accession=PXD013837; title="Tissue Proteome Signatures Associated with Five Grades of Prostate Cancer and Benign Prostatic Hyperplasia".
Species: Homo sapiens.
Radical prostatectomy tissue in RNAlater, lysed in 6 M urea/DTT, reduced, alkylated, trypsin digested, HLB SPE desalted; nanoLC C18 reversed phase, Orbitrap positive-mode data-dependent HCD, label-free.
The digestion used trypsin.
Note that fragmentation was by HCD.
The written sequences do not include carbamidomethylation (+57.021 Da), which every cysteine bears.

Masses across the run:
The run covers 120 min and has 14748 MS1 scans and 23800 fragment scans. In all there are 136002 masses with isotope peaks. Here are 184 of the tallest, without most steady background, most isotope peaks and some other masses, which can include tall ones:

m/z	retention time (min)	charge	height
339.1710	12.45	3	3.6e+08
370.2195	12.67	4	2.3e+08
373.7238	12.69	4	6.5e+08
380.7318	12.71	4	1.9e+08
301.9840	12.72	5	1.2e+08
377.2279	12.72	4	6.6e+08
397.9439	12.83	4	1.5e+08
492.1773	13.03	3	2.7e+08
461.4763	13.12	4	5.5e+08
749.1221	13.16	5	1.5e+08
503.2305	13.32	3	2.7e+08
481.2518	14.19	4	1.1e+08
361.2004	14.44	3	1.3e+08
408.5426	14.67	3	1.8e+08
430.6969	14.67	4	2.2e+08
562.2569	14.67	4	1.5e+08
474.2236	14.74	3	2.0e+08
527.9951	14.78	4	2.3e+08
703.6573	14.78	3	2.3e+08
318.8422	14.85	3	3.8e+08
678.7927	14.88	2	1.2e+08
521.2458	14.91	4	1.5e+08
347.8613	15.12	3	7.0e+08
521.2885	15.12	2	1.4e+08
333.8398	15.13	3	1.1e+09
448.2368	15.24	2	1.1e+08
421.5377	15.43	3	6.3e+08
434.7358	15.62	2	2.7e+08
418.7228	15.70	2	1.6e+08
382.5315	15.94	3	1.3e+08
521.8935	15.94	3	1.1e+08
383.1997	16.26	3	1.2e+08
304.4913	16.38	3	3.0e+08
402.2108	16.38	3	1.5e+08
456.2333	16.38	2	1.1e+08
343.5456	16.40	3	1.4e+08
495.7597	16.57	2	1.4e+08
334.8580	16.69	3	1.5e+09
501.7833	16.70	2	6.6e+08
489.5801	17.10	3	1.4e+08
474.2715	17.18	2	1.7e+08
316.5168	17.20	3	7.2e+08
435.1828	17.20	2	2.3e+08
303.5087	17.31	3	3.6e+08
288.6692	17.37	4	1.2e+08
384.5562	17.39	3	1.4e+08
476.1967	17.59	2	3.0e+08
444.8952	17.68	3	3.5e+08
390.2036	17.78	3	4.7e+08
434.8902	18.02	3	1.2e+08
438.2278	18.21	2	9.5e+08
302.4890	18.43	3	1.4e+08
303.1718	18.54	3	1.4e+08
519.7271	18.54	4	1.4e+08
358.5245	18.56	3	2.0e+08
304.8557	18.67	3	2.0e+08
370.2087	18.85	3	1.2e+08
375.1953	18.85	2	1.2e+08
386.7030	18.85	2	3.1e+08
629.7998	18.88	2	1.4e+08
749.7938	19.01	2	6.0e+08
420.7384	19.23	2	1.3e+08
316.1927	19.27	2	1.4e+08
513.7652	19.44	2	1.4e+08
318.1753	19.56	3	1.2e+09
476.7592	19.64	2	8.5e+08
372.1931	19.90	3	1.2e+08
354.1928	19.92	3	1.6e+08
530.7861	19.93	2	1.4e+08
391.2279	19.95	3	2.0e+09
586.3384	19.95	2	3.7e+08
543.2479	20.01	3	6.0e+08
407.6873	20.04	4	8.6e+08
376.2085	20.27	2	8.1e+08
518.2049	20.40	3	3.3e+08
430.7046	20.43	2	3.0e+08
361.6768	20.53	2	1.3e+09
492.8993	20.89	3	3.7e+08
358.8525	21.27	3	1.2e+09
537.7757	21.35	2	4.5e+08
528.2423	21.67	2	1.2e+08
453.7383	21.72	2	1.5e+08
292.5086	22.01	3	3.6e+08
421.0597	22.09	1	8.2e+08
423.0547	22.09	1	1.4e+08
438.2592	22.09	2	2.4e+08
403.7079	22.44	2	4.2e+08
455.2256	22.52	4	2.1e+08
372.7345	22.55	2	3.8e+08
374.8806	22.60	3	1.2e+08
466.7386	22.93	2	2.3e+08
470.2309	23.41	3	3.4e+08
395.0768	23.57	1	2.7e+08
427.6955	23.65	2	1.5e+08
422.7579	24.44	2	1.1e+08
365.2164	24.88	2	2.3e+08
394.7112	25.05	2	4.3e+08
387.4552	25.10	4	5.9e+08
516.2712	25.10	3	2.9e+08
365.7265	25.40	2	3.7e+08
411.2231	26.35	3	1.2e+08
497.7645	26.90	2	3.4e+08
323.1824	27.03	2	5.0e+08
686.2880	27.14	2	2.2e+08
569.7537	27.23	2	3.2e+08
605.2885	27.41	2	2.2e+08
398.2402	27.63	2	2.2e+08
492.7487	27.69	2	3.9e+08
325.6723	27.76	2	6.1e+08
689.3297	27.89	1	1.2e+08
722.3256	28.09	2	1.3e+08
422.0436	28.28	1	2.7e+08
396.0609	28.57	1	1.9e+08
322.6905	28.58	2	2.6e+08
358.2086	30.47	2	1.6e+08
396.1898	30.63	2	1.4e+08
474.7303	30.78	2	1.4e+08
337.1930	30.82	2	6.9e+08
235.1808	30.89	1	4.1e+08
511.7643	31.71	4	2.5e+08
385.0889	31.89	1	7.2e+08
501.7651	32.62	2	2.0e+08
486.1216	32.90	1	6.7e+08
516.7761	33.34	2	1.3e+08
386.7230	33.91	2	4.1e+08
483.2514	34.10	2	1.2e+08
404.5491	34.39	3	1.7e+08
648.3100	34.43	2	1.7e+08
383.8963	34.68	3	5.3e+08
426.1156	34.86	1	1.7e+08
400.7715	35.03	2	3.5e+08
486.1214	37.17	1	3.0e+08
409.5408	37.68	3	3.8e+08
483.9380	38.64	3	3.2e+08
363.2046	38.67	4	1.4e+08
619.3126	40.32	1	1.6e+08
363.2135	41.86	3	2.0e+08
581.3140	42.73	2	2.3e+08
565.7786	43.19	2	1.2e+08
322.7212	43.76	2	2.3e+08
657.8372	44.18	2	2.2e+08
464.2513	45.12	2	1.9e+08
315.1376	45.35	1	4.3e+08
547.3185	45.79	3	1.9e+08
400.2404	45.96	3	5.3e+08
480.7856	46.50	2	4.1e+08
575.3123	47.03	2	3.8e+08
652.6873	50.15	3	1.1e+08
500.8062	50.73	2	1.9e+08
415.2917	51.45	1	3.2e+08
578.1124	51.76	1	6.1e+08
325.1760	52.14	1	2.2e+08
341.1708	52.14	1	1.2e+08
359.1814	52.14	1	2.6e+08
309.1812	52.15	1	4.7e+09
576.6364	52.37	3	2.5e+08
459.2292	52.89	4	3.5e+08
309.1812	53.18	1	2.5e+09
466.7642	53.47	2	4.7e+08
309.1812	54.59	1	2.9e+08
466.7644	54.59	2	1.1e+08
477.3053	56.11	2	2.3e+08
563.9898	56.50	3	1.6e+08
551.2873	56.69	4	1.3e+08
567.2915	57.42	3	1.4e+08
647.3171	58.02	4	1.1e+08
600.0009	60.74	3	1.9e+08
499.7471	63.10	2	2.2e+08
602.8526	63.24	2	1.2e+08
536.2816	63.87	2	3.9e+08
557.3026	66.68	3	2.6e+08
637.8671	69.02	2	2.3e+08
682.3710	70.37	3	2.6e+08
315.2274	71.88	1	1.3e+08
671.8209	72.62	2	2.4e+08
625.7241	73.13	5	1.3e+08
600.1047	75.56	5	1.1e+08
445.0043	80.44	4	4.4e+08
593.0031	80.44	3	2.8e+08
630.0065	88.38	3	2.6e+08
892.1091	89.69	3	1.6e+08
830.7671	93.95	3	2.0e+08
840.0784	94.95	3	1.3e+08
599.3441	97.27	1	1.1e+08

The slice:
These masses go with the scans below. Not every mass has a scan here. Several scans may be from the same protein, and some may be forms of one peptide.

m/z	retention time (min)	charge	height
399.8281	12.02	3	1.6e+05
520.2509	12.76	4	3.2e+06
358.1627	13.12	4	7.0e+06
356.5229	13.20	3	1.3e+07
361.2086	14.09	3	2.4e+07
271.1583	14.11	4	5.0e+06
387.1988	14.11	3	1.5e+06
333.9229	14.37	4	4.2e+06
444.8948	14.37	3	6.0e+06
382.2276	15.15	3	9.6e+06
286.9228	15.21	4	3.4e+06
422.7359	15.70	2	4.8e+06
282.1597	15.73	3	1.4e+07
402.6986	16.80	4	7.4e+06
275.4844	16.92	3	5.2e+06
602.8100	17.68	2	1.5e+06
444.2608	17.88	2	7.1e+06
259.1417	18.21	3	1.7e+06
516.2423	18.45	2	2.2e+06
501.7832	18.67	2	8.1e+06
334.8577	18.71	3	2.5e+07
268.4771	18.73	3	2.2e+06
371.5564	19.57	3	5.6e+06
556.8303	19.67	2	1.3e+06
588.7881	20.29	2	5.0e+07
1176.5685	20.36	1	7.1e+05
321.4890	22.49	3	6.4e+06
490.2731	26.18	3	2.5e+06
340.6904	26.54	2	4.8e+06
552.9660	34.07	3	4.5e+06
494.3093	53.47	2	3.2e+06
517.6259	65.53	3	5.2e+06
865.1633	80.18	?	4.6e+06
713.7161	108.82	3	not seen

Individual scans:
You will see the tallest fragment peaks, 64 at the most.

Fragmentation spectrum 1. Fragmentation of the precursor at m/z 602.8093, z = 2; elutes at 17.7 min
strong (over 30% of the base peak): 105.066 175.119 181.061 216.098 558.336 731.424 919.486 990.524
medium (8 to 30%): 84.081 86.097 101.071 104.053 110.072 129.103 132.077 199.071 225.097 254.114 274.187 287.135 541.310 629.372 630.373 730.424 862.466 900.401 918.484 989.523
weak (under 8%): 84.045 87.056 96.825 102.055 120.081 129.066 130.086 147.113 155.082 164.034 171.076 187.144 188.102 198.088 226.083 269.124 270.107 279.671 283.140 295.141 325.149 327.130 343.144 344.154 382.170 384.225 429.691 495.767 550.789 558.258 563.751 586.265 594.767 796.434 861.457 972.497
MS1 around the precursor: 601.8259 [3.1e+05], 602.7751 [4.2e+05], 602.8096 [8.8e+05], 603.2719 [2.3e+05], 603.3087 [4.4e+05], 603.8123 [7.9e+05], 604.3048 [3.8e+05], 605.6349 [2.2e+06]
Candidate peptides: {"SQAGMTAPGTKR": "confident"}
Source protein: Calponin-1 (CNN1, P51911)
Ions assigned: 84.05 Imm-Q-NH3 | 84.08 Imm-K-NH3 | 101.07 Imm-Q | 104.05 Imm-M | 175.12 y1 | 188.10 a2 | 198.09 b2-H2O | 199.07 b2-NH3 | 216.10 b2 | 269.12 b3-H2O | 270.11 b3-NH3 | 287.14 b3 | 327.13 b4-NH3 | 344.15 b4 | 384.23 int PGTK | 541.31 y5-NH3 | 558.34 y5 | 629.37 y6 | 730.42 y7 | 861.46 y8 | 918.48 y9 | 972.50 y10-NH3 | 989.52 y10

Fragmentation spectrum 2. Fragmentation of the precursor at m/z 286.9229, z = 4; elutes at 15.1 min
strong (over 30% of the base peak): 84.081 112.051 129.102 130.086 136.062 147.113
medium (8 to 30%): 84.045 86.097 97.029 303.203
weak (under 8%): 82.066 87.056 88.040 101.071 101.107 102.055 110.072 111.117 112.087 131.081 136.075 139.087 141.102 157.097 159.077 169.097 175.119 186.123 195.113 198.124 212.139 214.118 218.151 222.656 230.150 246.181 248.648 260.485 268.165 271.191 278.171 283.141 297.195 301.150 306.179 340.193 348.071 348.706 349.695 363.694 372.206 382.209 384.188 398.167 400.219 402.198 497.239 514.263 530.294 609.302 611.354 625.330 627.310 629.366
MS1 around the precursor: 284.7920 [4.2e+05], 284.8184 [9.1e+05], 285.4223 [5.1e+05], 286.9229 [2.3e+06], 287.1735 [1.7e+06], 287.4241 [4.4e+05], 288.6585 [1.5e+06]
Candidate peptides: {"TKGN(deam)KVNVGVK": "confident"}
Source protein: Calponin-1 (CNN1, P51911)
Ions assigned: 84.08 Imm-K-NH3 | 87.06 Imm-N | 101.11 Imm-K | 129.10 y1-H2O | 130.09 y1-NH3 | 147.11 y1 | 212.14 b2-H2O | 230.15 b2 | 246.18 y2 | 301.15 int KGN(deam) | 303.20 y3 | 306.18 b6-H2O++ | 363.69 b7-NH3++ | 372.21 b7++ | 384.19 b4-H2O | 400.22 int GN(deam)KV | 402.20 b4 | 530.29 b5 | 611.35 b6-H2O | 629.37 b6

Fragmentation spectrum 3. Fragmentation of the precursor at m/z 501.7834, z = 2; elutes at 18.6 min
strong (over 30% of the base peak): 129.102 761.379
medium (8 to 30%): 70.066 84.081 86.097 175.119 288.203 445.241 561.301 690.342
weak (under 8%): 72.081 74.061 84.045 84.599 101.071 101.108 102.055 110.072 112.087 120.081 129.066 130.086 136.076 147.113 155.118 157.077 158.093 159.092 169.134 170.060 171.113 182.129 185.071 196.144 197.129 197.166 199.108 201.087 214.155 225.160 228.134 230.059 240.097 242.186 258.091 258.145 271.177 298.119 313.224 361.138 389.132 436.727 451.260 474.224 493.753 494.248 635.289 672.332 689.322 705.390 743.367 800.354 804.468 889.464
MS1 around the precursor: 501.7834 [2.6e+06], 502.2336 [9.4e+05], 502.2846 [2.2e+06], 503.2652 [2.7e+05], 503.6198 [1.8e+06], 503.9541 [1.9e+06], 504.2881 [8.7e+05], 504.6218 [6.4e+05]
Candidate peptides: {"LKAEGSEIR": "confident"}
Source protein: Protein disulfide-isomerase (P4HB, P07237)
Ions assigned: 84.05 Imm-E-H2O | 84.08 Imm-K-NH3 | 86.10 Imm-L/I | 101.11 Imm-K | 102.06 Imm-E | 112.09 Imm-R-NH3 | 158.09 y1-NH3 | 175.12 y1 | 225.16 b2-NH3 | 242.19 b2 | 271.18 y2-NH3 | 288.20 y2 | 313.22 b3 | 436.73 y8-NH3++ | 445.24 y8++ | 561.30 y5 | 672.33 y6-H2O | 690.34 y6 | 743.37 y7-H2O | 761.38 y7

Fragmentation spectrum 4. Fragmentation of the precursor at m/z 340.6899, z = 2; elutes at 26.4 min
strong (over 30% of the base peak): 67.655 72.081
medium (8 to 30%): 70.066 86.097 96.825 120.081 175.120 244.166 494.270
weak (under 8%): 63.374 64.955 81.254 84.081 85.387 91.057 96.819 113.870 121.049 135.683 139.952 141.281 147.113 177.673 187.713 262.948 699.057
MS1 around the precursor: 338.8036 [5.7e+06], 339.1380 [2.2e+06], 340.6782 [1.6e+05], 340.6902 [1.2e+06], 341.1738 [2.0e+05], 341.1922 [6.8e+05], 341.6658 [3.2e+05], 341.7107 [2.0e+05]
Candidate peptides: unidentified

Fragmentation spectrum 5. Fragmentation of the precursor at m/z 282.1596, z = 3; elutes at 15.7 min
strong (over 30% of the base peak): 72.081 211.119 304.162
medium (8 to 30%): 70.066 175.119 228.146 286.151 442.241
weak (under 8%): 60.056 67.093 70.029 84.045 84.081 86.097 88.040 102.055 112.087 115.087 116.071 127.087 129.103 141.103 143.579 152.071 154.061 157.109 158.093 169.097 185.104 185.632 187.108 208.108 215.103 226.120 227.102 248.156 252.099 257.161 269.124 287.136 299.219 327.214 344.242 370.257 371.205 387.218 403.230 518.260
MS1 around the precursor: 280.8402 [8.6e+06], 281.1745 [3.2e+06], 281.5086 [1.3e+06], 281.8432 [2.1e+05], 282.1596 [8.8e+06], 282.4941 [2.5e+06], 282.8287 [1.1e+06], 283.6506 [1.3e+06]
Candidate peptides: {"ARVDVER": "confident"}
Source protein: Desmin (DES, P17661)
Ions assigned: 72.08 Imm-V | 84.05 Imm-E-H2O | 88.04 Imm-D | 102.06 Imm-E | 112.09 Imm-R-NH3 | 143.58 y2-H2O++ | 157.11 y1-H2O | 158.09 y1-NH3 | 175.12 y1 | 187.11 int VD-CO | 211.12 b2-NH3 | 215.10 int VD | 228.15 b2 | 286.15 y2-H2O | 287.14 y2-NH3 | 299.22 a3 | 304.16 y2 | 327.21 b3 | 371.21 int RVD | 387.22 y6++ | 403.23 y3 | 442.24 b4 | 518.26 y4

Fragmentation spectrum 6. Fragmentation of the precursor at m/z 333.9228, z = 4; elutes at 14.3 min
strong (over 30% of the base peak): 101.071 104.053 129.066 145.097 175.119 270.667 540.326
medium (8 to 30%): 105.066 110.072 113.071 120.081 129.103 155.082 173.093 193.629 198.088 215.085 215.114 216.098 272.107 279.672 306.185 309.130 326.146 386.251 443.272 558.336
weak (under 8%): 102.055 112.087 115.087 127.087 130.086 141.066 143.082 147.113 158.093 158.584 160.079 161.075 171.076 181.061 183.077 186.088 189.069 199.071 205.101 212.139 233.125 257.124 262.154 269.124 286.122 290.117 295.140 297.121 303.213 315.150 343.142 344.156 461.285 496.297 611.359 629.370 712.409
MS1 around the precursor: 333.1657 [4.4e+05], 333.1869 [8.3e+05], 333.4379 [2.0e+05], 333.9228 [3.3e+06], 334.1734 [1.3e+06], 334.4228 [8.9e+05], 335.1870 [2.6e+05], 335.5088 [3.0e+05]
Against scan 1, the neutral mass is about 128.06 Da heavier. Shared peaks include scan 1's y1, y5 and y6. Shifted by that mass: that scan's b2 to 344.16 (b4 here).
Candidate peptides: {"GASQAGMTAPGTKR": "confident"}
Source protein: Calponin-1 (CNN1, P51911)
Ions assigned: 101.07 a2 | 104.05 Imm-M | 112.09 Imm-R-NH3 | 127.09 int PG-CO | 129.07 b2 | 145.10 int TA-CO | 155.08 int PG | 158.09 y1-NH3 | 161.08 int GM-CO | 173.09 int TA | 175.12 y1 | 189.07 int GM | 193.63 y3-H2O++ | 198.09 b3-H2O | 216.10 b3 | 257.12 int QAG | 270.67 y5-H2O++ | 272.11 int GMT-H2O | 279.67 y5++ | 290.12 int GMT | 303.21 y2 | 306.19 y6-H2O++ | 326.15 b4-H2O | 344.16 b4 | 386.25 y3-H2O | 443.27 y4-H2O | 461.29 y4 | 540.33 y5-H2O | 558.34 y5 | 611.36 y6-H2O | 629.37 y6 | 712.41 y7-H2O

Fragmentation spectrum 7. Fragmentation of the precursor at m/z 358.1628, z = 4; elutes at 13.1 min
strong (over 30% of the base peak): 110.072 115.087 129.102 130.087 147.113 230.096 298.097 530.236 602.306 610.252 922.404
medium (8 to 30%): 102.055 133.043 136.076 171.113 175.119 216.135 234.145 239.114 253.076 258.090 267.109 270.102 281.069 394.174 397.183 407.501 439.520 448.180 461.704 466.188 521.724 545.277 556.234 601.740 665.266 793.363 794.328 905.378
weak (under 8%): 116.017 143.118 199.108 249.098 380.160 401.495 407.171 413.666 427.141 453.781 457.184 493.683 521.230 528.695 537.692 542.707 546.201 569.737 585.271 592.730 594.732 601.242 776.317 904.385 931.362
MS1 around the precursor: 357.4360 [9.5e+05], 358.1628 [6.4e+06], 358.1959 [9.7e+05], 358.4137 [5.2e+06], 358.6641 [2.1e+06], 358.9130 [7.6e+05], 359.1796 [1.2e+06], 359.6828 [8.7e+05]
Candidate peptides: {"LPCHENRECSK": "confident"}
Source protein: Isoform C of Fibulin-1 (FBLN1, P23142-4)
Ions assigned: 102.06 Imm-E | 110.07 Imm-H | 129.10 y1-H2O | 130.09 y1-NH3 | 133.04 Imm-C(cam) | 147.11 y1 | 216.14 y2-H2O | 230.10 int PC-CO | 234.15 y2 | 239.11 int HE-CO | 249.10 int HE-H2O | 258.09 int PC | 267.11 int HE | 270.10 int CH-CO | 298.10 int CH | 394.17 y3 | 397.18 y6++ | 407.17 y9+++ | 407.50 y9+++ 13C | 427.14 int CHE | 439.52 y10+++ | 461.70 y7++ | 521.23 y8-H2O++ | 521.72 y8-NH3++ | 530.24 y8++ | 601.24 y9-H2O++ | 601.74 y9-NH3++ | 610.25 y9++ | 793.36 y6 | 905.38 y7-NH3 | 922.40 y7

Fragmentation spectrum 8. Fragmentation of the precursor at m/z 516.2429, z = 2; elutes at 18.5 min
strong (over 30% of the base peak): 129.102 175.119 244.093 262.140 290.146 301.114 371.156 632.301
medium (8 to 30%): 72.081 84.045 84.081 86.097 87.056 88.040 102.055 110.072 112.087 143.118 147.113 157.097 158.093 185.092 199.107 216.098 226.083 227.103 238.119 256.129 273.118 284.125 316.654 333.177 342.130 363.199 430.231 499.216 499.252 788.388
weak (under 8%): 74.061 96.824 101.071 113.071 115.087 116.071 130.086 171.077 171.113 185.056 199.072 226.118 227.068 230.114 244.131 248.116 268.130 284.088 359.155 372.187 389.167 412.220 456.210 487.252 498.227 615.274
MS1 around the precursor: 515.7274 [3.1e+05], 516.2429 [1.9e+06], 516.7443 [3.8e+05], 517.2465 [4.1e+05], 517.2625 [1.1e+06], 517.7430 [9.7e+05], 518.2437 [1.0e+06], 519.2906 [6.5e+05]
Candidate peptides: {"NEGVPGDSTR": "confident"}
Source protein: Beta-microseminoprotein (MSMB, P08118)
Ions assigned: 72.08 Imm-V | 74.06 Imm-T | 84.05 Imm-E-H2O | 87.06 a1 | 88.04 Imm-D | 102.06 Imm-E | 112.09 Imm-R-NH3 | 129.10 int GV-CO | 157.10 int GV | 158.09 y1-NH3 | 175.12 y1 | 216.10 a2 | 226.08 b2-H2O | 227.07 b2-NH3 | 244.09 b2 | 268.13 y5++ | 273.12 a3 | 284.09 b3-NH3 | 301.11 b3 | 316.65 y6++ | 363.20 y3 | 615.27 y6-NH3 | 632.30 y6 | 788.39 y8

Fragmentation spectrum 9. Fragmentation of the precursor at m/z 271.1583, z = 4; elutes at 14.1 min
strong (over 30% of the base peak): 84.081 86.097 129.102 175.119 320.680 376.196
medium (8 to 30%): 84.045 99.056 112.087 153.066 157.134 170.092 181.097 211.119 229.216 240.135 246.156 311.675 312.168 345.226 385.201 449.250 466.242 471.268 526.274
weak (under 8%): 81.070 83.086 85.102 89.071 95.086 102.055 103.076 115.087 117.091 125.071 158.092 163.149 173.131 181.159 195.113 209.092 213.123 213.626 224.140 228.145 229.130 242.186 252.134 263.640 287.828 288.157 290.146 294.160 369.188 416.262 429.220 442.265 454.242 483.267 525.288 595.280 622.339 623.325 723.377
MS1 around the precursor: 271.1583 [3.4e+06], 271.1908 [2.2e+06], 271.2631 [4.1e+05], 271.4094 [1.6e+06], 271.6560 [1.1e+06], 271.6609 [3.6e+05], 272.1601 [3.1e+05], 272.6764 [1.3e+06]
Candidate peptides: {"ALKEPPRDR": "confident"}
Source protein: Large ribosomal subunit protein uL11 (RPL12, P30050)
Ions assigned: 84.05 Imm-E-H2O | 84.08 Imm-K-NH3 | 86.10 Imm-L/I | 102.06 Imm-E | 112.09 Imm-R-NH3 | 157.13 a2 | 158.09 y1-NH3 | 175.12 y1 | 195.11 int PP | 213.12 b4-NH3++ | 242.19 int LK | 263.64 y4-NH3++ | 290.15 y2 | 311.68 y5-H2O++ | 312.17 y5-NH3++ | 320.68 y5++ | 369.19 int PRD | 376.20 y6-H2O++ | 385.20 y6++ | 429.22 y3-NH3 | 442.27 b4 | 449.25 y7++ | 466.24 int PPRD | 525.29 y4-H2O | 526.27 y4-NH3 | 622.34 y5-H2O | 623.33 y5-NH3

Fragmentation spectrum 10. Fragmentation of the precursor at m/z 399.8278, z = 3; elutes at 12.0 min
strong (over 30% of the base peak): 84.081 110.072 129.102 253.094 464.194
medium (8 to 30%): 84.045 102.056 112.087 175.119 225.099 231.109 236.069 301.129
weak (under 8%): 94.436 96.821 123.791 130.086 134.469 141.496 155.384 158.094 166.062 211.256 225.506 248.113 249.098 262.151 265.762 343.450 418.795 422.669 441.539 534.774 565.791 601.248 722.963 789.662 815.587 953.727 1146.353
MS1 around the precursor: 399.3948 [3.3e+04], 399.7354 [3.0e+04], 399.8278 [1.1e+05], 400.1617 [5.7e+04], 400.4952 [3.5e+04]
Candidate peptides: {"DHTGGEHCER": "confident"}
Source protein: Laminin subunit beta-2 (LAMB2, P55268)
Ions assigned: 84.05 Imm-E-H2O | 102.06 Imm-E | 110.07 Imm-H | 112.09 Imm-R-NH3 | 158.09 y1-NH3 | 175.12 y1 | 225.10 a2 | 253.09 b2 | 301.13 y4++ | 422.67 y7++ | 464.19 y3 | 601.25 y4

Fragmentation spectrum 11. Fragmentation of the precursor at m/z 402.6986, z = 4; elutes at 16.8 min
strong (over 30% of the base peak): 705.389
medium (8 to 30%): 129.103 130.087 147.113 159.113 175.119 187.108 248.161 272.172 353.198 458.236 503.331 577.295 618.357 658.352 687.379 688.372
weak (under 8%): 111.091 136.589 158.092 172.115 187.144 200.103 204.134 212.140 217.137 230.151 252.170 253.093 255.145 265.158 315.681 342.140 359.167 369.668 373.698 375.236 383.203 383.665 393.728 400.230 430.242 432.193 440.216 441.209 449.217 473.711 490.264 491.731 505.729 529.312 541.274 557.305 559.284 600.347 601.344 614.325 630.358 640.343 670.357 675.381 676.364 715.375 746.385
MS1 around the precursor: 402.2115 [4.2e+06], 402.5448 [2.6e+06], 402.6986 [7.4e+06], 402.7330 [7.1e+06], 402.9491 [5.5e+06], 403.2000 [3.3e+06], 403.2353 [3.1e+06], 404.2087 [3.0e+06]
Candidate peptides: {"MLHDNRNEPTQPR": "probable"}
Source protein: PDZ and LIM domain protein 3 (PDLIM3, Q53GG5)
Ions assigned: 136.59 y2++ | 158.09 y1-NH3 | 175.12 y1 | 217.14 a2 | 255.15 y2-NH3 | 272.17 y2 | 383.20 y3-NH3 | 400.23 y3 | 441.21 b7++ | 490.26 y8-H2O++ | 505.73 b8++

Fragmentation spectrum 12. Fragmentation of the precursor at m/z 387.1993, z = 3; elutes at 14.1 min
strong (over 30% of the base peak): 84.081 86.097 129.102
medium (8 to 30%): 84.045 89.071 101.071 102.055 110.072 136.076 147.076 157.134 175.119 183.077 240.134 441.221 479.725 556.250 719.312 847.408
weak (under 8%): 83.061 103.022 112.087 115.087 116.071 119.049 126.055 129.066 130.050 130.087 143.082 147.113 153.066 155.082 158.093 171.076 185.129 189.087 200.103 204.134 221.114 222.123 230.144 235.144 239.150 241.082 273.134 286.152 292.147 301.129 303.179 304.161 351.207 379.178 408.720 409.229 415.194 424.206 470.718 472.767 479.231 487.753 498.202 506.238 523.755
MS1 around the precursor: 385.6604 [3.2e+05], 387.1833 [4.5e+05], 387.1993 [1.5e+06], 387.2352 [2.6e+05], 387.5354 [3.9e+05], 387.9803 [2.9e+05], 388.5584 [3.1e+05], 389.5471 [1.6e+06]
Candidate peptides: {"LAQKYDHQ(deam)R": "confident"}
Source protein: Calponin-1 (CNN1, P51911)
Ions assigned: 84.05 Imm-Q-NH3 | 84.08 Imm-K-NH3 | 86.10 Imm-L/I | 101.07 Imm-Q | 110.07 Imm-H | 112.09 Imm-R-NH3 | 136.08 Imm-Y | 157.13 a2 | 158.09 y1-NH3 | 175.12 y1 | 185.13 b2 | 200.10 int AQ | 221.11 y3++ | 286.15 y2-H2O | 304.16 y2 | 424.21 y6++ | 441.22 y3 | 479.23 y7-H2O++ | 479.73 y7-NH3++ | 523.76 y8++ | 556.25 y4 | 719.31 y5 | 847.41 y6

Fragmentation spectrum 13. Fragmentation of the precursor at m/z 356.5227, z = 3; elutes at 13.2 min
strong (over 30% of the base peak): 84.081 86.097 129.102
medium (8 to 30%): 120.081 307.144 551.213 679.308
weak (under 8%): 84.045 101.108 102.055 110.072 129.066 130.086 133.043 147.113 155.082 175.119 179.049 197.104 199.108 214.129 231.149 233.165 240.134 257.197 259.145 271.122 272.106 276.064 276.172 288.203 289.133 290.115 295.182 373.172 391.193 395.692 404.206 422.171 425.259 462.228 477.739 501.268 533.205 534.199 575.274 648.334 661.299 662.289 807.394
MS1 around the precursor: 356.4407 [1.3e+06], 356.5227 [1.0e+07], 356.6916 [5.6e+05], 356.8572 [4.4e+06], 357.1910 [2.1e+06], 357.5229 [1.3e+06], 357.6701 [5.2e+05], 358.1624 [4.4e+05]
Candidate peptides: {"IFKKEDCK": "confident"}
Source protein: Beta-microseminoprotein (MSMB, P08118)
Ions assigned: 84.05 Imm-E-H2O | 84.08 Imm-K-NH3 | 86.10 Imm-L/I | 101.11 Imm-K | 102.06 Imm-E | 120.08 Imm-F | 129.10 y1-H2O | 130.09 y1-NH3 | 133.04 Imm-C(cam) | 147.11 y1 | 233.17 a2 | 257.20 int KK | 276.06 int DC | 276.17 int FK | 289.13 y2-H2O | 290.12 y2-NH3 | 307.14 y2 | 373.17 int KED | 395.69 y6-NH3++ | 404.21 y6++ | 422.17 y3 | 477.74 y7++ | 501.27 int KKED | 533.21 y4-H2O | 551.21 y4 | 661.30 y5-H2O | 679.31 y5

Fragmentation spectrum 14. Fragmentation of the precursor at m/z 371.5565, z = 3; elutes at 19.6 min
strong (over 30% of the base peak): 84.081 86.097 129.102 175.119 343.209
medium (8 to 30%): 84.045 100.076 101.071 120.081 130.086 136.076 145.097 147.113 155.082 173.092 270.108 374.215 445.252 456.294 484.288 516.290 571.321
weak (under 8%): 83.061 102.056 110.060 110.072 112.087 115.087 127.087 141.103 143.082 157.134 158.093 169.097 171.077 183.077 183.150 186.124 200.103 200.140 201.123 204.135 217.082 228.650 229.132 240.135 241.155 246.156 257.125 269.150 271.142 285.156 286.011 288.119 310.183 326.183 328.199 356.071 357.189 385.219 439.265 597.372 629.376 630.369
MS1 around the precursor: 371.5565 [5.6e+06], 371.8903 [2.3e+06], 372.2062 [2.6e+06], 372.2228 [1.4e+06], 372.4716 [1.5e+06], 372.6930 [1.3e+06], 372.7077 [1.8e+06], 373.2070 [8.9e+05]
Candidate peptides: {"KAQGVLAAQAR": "confident"}
Source protein: Laminin subunit beta-2 (LAMB2, P55268)
Ions assigned: 84.05 Imm-Q-NH3 | 84.08 Imm-K-NH3 | 86.10 Imm-L/I | 101.07 Imm-Q | 112.09 Imm-R-NH3 | 158.09 y1-NH3 | 175.12 y1 | 200.14 b2 | 229.13 y2-NH3 | 246.16 y2 | 257.13 int AQG | 271.14 int AAQ | 285.16 int QGV | 328.20 b3 | 357.19 y3-NH3 | 374.22 y3 | 385.22 b4 | 445.25 y4 | 456.29 a5 | 484.29 b5 | 516.29 y5 | 597.37 b6 | 629.38 y6

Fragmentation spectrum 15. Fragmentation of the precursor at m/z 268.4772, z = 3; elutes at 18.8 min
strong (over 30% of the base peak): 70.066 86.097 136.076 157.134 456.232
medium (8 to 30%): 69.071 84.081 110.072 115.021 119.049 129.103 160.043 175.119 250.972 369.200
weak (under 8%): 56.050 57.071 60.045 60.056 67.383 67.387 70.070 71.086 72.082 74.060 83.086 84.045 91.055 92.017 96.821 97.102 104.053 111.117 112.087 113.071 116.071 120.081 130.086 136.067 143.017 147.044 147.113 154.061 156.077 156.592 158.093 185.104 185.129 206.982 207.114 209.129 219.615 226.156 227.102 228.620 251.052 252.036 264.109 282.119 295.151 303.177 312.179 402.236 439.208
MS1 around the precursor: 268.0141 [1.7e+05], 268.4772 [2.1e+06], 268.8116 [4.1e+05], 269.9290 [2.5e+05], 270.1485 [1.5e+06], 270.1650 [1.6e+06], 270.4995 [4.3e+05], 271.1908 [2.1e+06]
Candidate peptides: {"YALSGHR": "likely"}
Source protein: Platelet-activating factor acetylhydrolase IB subunit beta (PAFAH1B1, P43034), if the peptide is right
Ions assigned: 60.05 Imm-S | 86.10 Imm-L/I | 110.07 Imm-H | 112.09 Imm-R-NH3 | 136.08 Imm-Y | 156.59 y2++ | 157.13 int AL-CO | 158.09 y1-NH3 | 175.12 y1 | 185.10 y3++ | 185.13 int AL | 207.11 a2 | 219.62 y4-H2O++ | 228.62 y4++ | 264.11 int SGH-H2O | 282.12 int SGH | 295.15 y2-NH3 | 312.18 y2 | 369.20 y3 | 439.21 y4-NH3 | 456.23 y4

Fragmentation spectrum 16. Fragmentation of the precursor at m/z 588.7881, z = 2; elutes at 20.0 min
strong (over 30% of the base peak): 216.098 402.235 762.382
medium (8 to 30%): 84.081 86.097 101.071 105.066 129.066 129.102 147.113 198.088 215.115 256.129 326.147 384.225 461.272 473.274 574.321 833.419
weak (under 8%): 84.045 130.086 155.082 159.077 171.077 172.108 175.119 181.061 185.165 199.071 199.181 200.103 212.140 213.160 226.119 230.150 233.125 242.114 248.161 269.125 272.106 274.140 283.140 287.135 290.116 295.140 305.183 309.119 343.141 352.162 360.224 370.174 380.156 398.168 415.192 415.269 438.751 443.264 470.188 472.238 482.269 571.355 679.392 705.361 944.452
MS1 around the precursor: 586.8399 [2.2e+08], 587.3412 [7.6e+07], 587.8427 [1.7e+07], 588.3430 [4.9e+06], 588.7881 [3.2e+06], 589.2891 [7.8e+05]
Relative to scan 6, the neutral mass is about 156.10 Da lighter. The peaks in common include that scan's b2 and b3. Moved by the same mass: that scan's y2 to 147.11 (y1 here), y4 to 305.18 (y3 here), y5 to 402.24 (y4 here), y6 to 473.27 (y5 here).
Candidate peptides: {"GASQAGMTAPGTK": "confident"}
Source protein: Calponin-1 (CNN1, P51911)
Ions assigned: 84.05 Imm-Q-NH3 | 84.08 Imm-K-NH3 | 101.07 a2 | 129.07 b2 | 129.10 y1-H2O | 130.09 y1-NH3 | 147.11 y1 | 155.08 int PG | 159.08 int AS | 172.11 int QA-CO | 198.09 b3-H2O | 200.10 int QA | 216.10 b3 | 226.12 int APG | 230.15 y2-H2O | 248.16 y2 | 256.13 int PGT | 269.13 int ASQ-H2O | 272.11 int GMT-H2O | 287.14 int ASQ | 290.12 int GMT | 305.18 y3 | 326.15 b4-H2O | 384.23 y4-H2O | 398.17 b5-NH3 | 402.24 y4 | 415.19 b5 | 472.24 y10-H2O++ | 473.27 y5 | 574.32 y6 | 705.36 y7 | 762.38 y8 | 833.42 y9 | 944.45 y10-NH3

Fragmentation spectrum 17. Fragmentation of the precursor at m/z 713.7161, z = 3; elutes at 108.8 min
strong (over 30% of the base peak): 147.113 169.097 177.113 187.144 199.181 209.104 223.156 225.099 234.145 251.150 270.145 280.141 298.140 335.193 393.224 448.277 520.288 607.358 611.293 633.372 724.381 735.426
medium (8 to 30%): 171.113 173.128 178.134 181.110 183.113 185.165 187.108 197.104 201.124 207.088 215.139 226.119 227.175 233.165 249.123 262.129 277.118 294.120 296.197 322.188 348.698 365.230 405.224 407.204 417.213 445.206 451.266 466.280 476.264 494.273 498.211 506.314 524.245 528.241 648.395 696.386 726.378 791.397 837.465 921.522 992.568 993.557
Candidate peptides: unassigned

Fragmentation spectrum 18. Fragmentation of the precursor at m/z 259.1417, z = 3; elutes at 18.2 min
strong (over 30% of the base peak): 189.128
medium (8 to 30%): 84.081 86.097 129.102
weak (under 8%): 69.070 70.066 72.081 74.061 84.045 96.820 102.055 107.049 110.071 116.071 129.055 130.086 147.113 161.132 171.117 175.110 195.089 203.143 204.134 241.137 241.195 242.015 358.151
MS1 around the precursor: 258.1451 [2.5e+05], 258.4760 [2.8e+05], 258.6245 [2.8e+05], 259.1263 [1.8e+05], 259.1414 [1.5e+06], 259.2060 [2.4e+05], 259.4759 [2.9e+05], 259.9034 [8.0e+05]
Candidate peptides: {"GHYTIGK": "probable"}
Source protein: Tubulin alpha-1B chain (TUBA1B, P68363) (or a close relative)
Ions assigned: 74.06 y1++ | 84.08 Imm-K-NH3 | 86.10 Imm-L/I | 110.07 Imm-H | 129.10 y1-H2O | 130.09 y1-NH3 | 147.11 y1 | 195.09 b2 | 204.13 y2 | 358.15 b3

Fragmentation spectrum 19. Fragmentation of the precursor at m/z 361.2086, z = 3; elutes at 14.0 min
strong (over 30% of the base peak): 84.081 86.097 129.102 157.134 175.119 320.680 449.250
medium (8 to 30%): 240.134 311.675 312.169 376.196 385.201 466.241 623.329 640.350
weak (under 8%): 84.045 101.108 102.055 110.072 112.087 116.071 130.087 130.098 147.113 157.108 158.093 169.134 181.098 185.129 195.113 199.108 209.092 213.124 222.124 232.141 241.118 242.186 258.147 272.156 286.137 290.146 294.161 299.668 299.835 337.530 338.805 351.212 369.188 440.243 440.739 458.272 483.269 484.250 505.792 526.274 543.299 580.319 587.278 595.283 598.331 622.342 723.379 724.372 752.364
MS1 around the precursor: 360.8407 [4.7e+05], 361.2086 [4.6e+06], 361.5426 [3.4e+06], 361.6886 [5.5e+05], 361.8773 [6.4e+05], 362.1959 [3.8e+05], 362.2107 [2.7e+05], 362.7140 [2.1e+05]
Same neutral mass as scan 9, at another charge and at about the same time. Shared peaks include that scan's y1, y2, y5++, y6++ and y7++.
Candidate peptides: {"ALKEPPRDR": "confident"}
Source protein: Large ribosomal subunit protein uL11 (RPL12, P30050)
Ions assigned: 84.05 Imm-E-H2O | 84.08 Imm-K-NH3 | 86.10 Imm-L/I | 101.11 Imm-K | 102.06 Imm-E | 112.09 Imm-R-NH3 | 157.11 y1-H2O | 157.13 a2 | 158.09 y1-NH3 | 175.12 y1 | 185.13 b2 | 195.11 int PP | 213.12 b4-NH3++ | 240.13 int KE-H2O | 242.19 int LK | 258.15 int KE | 272.16 y4++ | 290.15 y2 | 299.84 y7+++ | 311.68 y5-H2O++ | 312.17 y5-NH3++ | 320.68 y5++ | 337.53 y8+++ | 351.21 int PPR | 369.19 int PRD | 376.20 y6-H2O++ | 385.20 y6++ | 440.24 y7-H2O++ | 440.74 y7-NH3++ | 449.25 y7++ | 466.24 int PPRD | 505.79 y8++ | 526.27 y4-NH3 | 543.30 y4 | 622.34 y5-H2O | 623.33 y5-NH3 | 640.35 y5 | 752.36 y6-NH3

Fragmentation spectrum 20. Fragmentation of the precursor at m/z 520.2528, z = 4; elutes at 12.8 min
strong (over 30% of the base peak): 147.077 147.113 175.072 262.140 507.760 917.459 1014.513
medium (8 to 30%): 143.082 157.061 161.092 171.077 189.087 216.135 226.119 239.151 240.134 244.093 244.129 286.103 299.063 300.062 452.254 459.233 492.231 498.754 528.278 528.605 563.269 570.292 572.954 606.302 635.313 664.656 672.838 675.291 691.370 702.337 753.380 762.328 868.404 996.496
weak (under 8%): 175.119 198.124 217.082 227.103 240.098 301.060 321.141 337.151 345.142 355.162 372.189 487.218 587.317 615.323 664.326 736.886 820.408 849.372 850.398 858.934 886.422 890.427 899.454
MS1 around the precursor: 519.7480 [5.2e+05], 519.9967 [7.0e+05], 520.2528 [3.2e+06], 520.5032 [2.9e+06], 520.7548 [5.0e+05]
Candidate peptides: {"SSSTDQKDSKPPEKATEDK": "confident"}
Source protein: Neurofilament heavy polypeptide (NEFH, P12036)
Ions assigned: 147.08 a2 | 147.11 y1 | 157.06 b2-H2O | 161.09 int ST-CO | 171.08 int ST-H2O | 175.07 b2 | 189.09 int ST | 198.12 int SK-H2O | 216.14 int SK | 217.08 int TD | 227.10 int PE | 244.09 b3-H2O | 244.13 y2-H2O | 262.14 y2 | 345.14 b4-H2O | 372.19 int DQK | 452.25 int KPPE | 459.23 y8++ | 487.22 int DQKD | 492.23 y4 | 498.75 y9-H2O++ | 507.76 y9++ | 563.27 y5 | 615.32 y11++ | 635.31 y17+++ | 664.33 y18+++ | 664.66 y18+++ 13C | 672.84 y12++ | 691.37 y6 | 736.89 y13++ | 820.41 y7 | 899.45 y8-H2O | 917.46 y8 | 996.50 y9-H2O | 1014.51 y9

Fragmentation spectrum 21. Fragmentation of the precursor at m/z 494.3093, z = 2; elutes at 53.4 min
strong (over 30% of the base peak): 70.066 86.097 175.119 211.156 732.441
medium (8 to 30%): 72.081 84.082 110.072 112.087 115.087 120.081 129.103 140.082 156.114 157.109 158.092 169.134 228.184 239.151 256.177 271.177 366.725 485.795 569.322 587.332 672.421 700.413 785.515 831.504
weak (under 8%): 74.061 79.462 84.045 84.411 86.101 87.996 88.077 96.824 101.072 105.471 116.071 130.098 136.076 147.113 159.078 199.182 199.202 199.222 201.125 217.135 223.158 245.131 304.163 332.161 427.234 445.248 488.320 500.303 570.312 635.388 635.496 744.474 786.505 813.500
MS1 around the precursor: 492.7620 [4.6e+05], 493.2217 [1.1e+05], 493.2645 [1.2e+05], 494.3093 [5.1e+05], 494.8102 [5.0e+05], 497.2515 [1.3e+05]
Candidate peptides: {"RVPFSLLR": "confident"}
Source protein: Heat shock protein beta-1 (HSPB1, P04792)
Ions assigned: 70.07 Imm-P | 72.08 Imm-V | 86.10 Imm-L/I | 112.09 Imm-R-NH3 | 120.08 Imm-F | 157.11 y1-H2O | 158.09 y1-NH3 | 175.12 y1 | 201.13 int SL | 217.14 int PF-CO | 228.18 a2 | 239.15 b2-NH3 | 245.13 int PF | 256.18 b2 | 271.18 y2-NH3 | 332.16 int PFS | 366.73 y6++ | 445.25 int PFSL | 485.80 p-NH3++ | 488.32 y4 | 500.30 b4 | 569.32 b5-H2O | 587.33 b5 | 635.39 y5 | 672.42 a6 | 700.41 b6 | 732.44 y6 | 813.50 b7 | 831.50 y7

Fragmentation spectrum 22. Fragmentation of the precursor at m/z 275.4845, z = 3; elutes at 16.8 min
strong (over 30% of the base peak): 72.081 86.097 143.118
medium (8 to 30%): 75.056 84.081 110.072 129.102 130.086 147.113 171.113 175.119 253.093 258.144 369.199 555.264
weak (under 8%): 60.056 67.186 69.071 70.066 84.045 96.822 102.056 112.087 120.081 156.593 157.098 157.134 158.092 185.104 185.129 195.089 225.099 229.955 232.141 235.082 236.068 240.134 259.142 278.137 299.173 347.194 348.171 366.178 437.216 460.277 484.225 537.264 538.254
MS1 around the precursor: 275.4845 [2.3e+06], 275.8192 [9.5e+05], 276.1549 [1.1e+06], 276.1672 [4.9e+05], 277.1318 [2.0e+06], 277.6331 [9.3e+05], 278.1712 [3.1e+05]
Candidate peptides: {"VGIADGHR": "confident"}
Source protein: ATP-dependent 6-phosphofructokinase, platelet type (PFKP, Q01813)
Ions assigned: 72.08 Imm-V | 86.10 Imm-L/I | 110.07 Imm-H | 112.09 Imm-R-NH3 | 129.10 a2 | 143.12 int GI-CO | 156.59 y2++ | 157.10 b2 | 157.13 int IA-CO | 158.09 y1-NH3 | 171.11 int GI | 175.12 y1 | 185.10 y3++ | 185.13 int IA | 195.09 int GH | 278.14 y5++ | 369.20 y3 | 484.23 y4 | 555.26 y5

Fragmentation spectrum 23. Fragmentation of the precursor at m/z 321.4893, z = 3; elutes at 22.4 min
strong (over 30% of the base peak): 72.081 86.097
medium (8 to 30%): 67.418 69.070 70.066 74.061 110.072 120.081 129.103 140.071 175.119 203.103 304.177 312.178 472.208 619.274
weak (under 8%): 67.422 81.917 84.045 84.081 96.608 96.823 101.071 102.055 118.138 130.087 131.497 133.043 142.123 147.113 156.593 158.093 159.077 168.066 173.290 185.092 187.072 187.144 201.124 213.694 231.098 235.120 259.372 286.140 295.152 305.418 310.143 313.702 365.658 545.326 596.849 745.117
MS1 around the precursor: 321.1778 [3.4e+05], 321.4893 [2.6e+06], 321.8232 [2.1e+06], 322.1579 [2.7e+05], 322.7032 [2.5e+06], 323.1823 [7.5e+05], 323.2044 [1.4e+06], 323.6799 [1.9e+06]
Candidate peptides: {"ITEFCHR": "possible"}
Source protein: Protein disulfide-isomerase (P4HB, P07237), if the peptide is right
Ions assigned: 74.06 Imm-T | 84.05 Imm-E-H2O | 86.10 Imm-L/I | 102.06 Imm-E | 110.07 Imm-H | 120.08 Imm-F | 133.04 Imm-C(cam) | 156.59 y2++ | 158.09 y1-NH3 | 175.12 y1 | 187.14 a2 | 203.10 int TE-CO | 231.10 int TE | 295.15 y2-NH3 | 310.14 y4++ | 312.18 y2 | 365.66 y5-H2O++ | 472.21 y3 | 619.27 y4

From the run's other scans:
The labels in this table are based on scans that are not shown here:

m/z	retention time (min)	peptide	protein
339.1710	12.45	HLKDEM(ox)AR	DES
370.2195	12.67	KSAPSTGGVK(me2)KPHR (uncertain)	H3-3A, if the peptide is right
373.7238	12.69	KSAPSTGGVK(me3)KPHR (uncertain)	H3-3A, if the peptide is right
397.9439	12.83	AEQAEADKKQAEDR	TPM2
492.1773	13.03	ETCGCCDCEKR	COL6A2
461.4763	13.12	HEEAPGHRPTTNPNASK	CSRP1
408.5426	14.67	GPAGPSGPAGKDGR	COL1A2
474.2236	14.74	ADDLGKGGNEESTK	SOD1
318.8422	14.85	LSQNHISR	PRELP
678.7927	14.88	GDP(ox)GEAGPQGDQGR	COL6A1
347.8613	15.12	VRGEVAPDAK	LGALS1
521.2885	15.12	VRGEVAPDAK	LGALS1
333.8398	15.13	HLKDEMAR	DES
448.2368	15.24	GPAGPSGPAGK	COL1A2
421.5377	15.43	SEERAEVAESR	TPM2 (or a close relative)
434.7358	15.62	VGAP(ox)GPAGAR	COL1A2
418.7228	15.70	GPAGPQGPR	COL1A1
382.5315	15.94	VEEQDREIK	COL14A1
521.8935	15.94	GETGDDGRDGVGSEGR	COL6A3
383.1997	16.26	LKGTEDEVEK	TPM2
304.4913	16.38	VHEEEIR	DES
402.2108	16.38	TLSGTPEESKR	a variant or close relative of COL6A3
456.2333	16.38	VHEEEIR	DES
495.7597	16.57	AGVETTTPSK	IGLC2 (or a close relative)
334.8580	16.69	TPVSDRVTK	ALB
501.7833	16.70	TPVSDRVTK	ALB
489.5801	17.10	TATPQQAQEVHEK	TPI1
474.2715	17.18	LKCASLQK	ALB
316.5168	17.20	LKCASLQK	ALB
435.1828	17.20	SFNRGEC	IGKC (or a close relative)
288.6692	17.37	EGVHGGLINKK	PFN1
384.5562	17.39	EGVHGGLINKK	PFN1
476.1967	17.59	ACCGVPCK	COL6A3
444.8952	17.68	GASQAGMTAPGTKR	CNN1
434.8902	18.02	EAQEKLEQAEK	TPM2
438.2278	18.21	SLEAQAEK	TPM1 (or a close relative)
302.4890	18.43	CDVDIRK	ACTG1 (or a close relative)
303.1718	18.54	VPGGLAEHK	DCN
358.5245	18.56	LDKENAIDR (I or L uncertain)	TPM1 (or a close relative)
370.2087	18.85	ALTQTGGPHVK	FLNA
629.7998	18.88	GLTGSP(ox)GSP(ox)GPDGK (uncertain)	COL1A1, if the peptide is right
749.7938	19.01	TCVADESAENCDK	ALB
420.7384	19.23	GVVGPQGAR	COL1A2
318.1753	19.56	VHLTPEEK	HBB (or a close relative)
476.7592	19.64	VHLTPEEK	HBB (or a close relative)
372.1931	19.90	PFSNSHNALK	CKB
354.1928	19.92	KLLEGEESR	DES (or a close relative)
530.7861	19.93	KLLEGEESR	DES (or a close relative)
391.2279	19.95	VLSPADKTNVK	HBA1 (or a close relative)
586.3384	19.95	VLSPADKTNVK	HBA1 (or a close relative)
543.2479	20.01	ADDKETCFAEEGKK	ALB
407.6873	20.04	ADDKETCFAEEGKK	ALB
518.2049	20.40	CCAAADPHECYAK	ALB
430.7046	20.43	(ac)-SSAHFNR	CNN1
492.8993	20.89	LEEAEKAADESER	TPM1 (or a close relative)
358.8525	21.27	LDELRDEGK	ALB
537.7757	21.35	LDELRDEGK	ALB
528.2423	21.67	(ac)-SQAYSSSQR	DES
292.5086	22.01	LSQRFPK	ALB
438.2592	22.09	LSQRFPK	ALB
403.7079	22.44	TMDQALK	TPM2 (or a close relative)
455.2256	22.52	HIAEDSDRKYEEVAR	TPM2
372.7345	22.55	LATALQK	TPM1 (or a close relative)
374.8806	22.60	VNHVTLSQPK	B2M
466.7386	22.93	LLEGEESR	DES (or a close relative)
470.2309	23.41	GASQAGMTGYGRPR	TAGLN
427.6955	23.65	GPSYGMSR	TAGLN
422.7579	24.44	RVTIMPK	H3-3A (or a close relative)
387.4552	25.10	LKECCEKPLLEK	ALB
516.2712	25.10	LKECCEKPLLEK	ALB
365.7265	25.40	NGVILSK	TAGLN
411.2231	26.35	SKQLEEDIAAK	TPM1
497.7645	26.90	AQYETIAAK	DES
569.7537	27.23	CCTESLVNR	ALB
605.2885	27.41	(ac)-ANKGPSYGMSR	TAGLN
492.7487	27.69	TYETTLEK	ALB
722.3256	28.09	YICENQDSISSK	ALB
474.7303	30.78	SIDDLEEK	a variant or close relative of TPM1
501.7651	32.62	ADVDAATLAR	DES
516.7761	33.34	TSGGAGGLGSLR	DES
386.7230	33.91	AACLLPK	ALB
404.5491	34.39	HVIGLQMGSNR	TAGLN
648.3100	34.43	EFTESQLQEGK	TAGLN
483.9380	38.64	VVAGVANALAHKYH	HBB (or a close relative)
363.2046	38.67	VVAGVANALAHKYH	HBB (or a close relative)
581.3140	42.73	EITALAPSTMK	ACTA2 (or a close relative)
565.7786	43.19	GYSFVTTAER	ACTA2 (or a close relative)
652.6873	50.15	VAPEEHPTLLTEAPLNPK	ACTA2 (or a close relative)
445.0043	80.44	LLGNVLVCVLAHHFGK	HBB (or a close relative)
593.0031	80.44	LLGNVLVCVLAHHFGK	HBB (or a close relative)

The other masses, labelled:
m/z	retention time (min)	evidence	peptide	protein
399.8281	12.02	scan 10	DHTGGEHCER	LAMB2
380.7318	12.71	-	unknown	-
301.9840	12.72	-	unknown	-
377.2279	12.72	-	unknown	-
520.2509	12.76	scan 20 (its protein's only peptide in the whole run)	SSSTDQKDSKPPEKATEDK	NEFH (rests on one peptide)
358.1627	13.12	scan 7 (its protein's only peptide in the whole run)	LPCHENRECSK	FBLN1 (rests on one peptide)
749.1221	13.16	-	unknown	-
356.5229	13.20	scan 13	IFKKEDCK	MSMB
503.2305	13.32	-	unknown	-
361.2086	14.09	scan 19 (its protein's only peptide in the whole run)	ALKEPPRDR	RPL12 (rests on one peptide)
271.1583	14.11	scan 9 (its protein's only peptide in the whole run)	ALKEPPRDR	RPL12 (rests on one peptide)
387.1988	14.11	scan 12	LAQKYDHQ(deam)R	CNN1
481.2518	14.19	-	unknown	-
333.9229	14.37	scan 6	GASQAGMTAPGTKR	CNN1
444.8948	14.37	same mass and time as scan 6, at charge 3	GASQAGMTAPGTKR	CNN1
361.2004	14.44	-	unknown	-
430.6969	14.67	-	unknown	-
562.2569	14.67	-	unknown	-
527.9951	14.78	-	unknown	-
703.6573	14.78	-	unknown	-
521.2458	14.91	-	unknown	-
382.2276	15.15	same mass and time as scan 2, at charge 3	TKGN(deam)KVNVGVK	CNN1
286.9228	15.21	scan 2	TKGN(deam)KVNVGVK	CNN1
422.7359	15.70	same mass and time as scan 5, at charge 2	ARVDVER	DES
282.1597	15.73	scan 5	ARVDVER	DES
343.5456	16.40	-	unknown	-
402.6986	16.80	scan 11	MLHDNRNEPTQPR	PDLIM3
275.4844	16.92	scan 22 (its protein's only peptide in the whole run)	VGIADGHR	PFKP (rests on one peptide)
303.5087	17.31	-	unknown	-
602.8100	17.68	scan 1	SQAGMTAPGTKR	CNN1
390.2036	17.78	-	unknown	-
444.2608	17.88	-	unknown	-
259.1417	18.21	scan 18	GHYTIGK	TUBA1B (or a close relative)
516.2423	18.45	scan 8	NEGVPGDSTR	MSMB
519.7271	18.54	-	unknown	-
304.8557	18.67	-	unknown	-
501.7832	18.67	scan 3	LKAEGSEIR	P4HB
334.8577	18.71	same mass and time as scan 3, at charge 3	LKAEGSEIR	P4HB
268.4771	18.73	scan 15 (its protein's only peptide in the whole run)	YALSGHR (uncertain)	PAFAH1B1, if the peptide is right (rests on one peptide)
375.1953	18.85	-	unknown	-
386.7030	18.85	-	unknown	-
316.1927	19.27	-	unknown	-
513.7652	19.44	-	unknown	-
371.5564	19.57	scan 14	KAQGVLAAQAR	LAMB2
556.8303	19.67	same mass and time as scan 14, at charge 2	KAQGVLAAQAR	LAMB2
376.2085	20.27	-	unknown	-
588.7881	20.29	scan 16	GASQAGMTAPGTK	CNN1
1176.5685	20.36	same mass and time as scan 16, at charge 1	GASQAGMTAPGTK	CNN1
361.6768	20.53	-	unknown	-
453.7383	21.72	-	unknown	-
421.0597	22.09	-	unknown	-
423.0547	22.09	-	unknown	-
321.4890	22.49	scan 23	ITEFCHR (uncertain)	P4HB, if the peptide is right
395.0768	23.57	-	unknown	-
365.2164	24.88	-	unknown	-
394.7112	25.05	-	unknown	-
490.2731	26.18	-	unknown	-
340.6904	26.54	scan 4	unknown	-
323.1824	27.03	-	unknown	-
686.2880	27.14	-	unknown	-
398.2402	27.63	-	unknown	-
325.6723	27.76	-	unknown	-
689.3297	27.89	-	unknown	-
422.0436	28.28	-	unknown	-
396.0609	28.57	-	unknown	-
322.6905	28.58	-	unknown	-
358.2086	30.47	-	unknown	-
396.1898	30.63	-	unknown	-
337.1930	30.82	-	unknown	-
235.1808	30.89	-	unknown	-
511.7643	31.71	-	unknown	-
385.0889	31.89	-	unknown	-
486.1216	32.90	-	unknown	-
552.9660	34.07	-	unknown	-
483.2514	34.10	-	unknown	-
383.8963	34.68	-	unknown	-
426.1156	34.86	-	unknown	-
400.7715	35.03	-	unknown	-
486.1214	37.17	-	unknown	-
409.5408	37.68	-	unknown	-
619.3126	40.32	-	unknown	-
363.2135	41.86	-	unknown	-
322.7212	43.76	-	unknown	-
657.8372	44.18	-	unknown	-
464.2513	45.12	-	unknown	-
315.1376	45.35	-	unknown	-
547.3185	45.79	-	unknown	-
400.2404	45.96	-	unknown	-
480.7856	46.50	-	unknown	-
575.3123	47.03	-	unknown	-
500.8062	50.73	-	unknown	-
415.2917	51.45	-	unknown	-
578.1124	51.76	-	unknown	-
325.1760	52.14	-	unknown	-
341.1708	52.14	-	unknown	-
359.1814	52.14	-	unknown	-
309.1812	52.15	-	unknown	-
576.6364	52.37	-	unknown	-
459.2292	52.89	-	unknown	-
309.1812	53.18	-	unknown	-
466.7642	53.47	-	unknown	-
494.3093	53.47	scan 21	RVPFSLLR	HSPB1
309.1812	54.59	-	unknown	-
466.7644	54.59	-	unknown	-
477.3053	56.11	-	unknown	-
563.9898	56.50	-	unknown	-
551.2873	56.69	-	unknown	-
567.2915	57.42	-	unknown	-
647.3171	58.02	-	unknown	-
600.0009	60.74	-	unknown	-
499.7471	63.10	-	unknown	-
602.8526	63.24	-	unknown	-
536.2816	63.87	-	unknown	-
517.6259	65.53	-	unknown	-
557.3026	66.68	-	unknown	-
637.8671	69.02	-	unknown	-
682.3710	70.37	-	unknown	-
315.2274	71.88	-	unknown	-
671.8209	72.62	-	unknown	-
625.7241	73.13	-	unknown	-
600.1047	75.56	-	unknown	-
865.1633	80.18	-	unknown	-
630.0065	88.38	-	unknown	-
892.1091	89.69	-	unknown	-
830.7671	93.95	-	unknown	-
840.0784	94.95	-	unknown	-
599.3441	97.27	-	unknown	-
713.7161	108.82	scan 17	unknown	-

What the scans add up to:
- Scans 1, 2, 6, 12 and 16: 5 peptides of Calponin-1 (CNN1, P51911). These scans cover residues 22-30, 133-143 and 213-226 of its 297 residues.
- Scans 8 and 13: 2 peptides of Beta-microseminoprotein (MSMB, P08118). These scans cover residues 27-36 and 87-94 of its 114 residues.
- Scans 10 and 14: 2 peptides of Laminin subunit beta-2 (LAMB2, P55268). These scans cover residues 898-907 and 1720-1730 of its 1798 residues.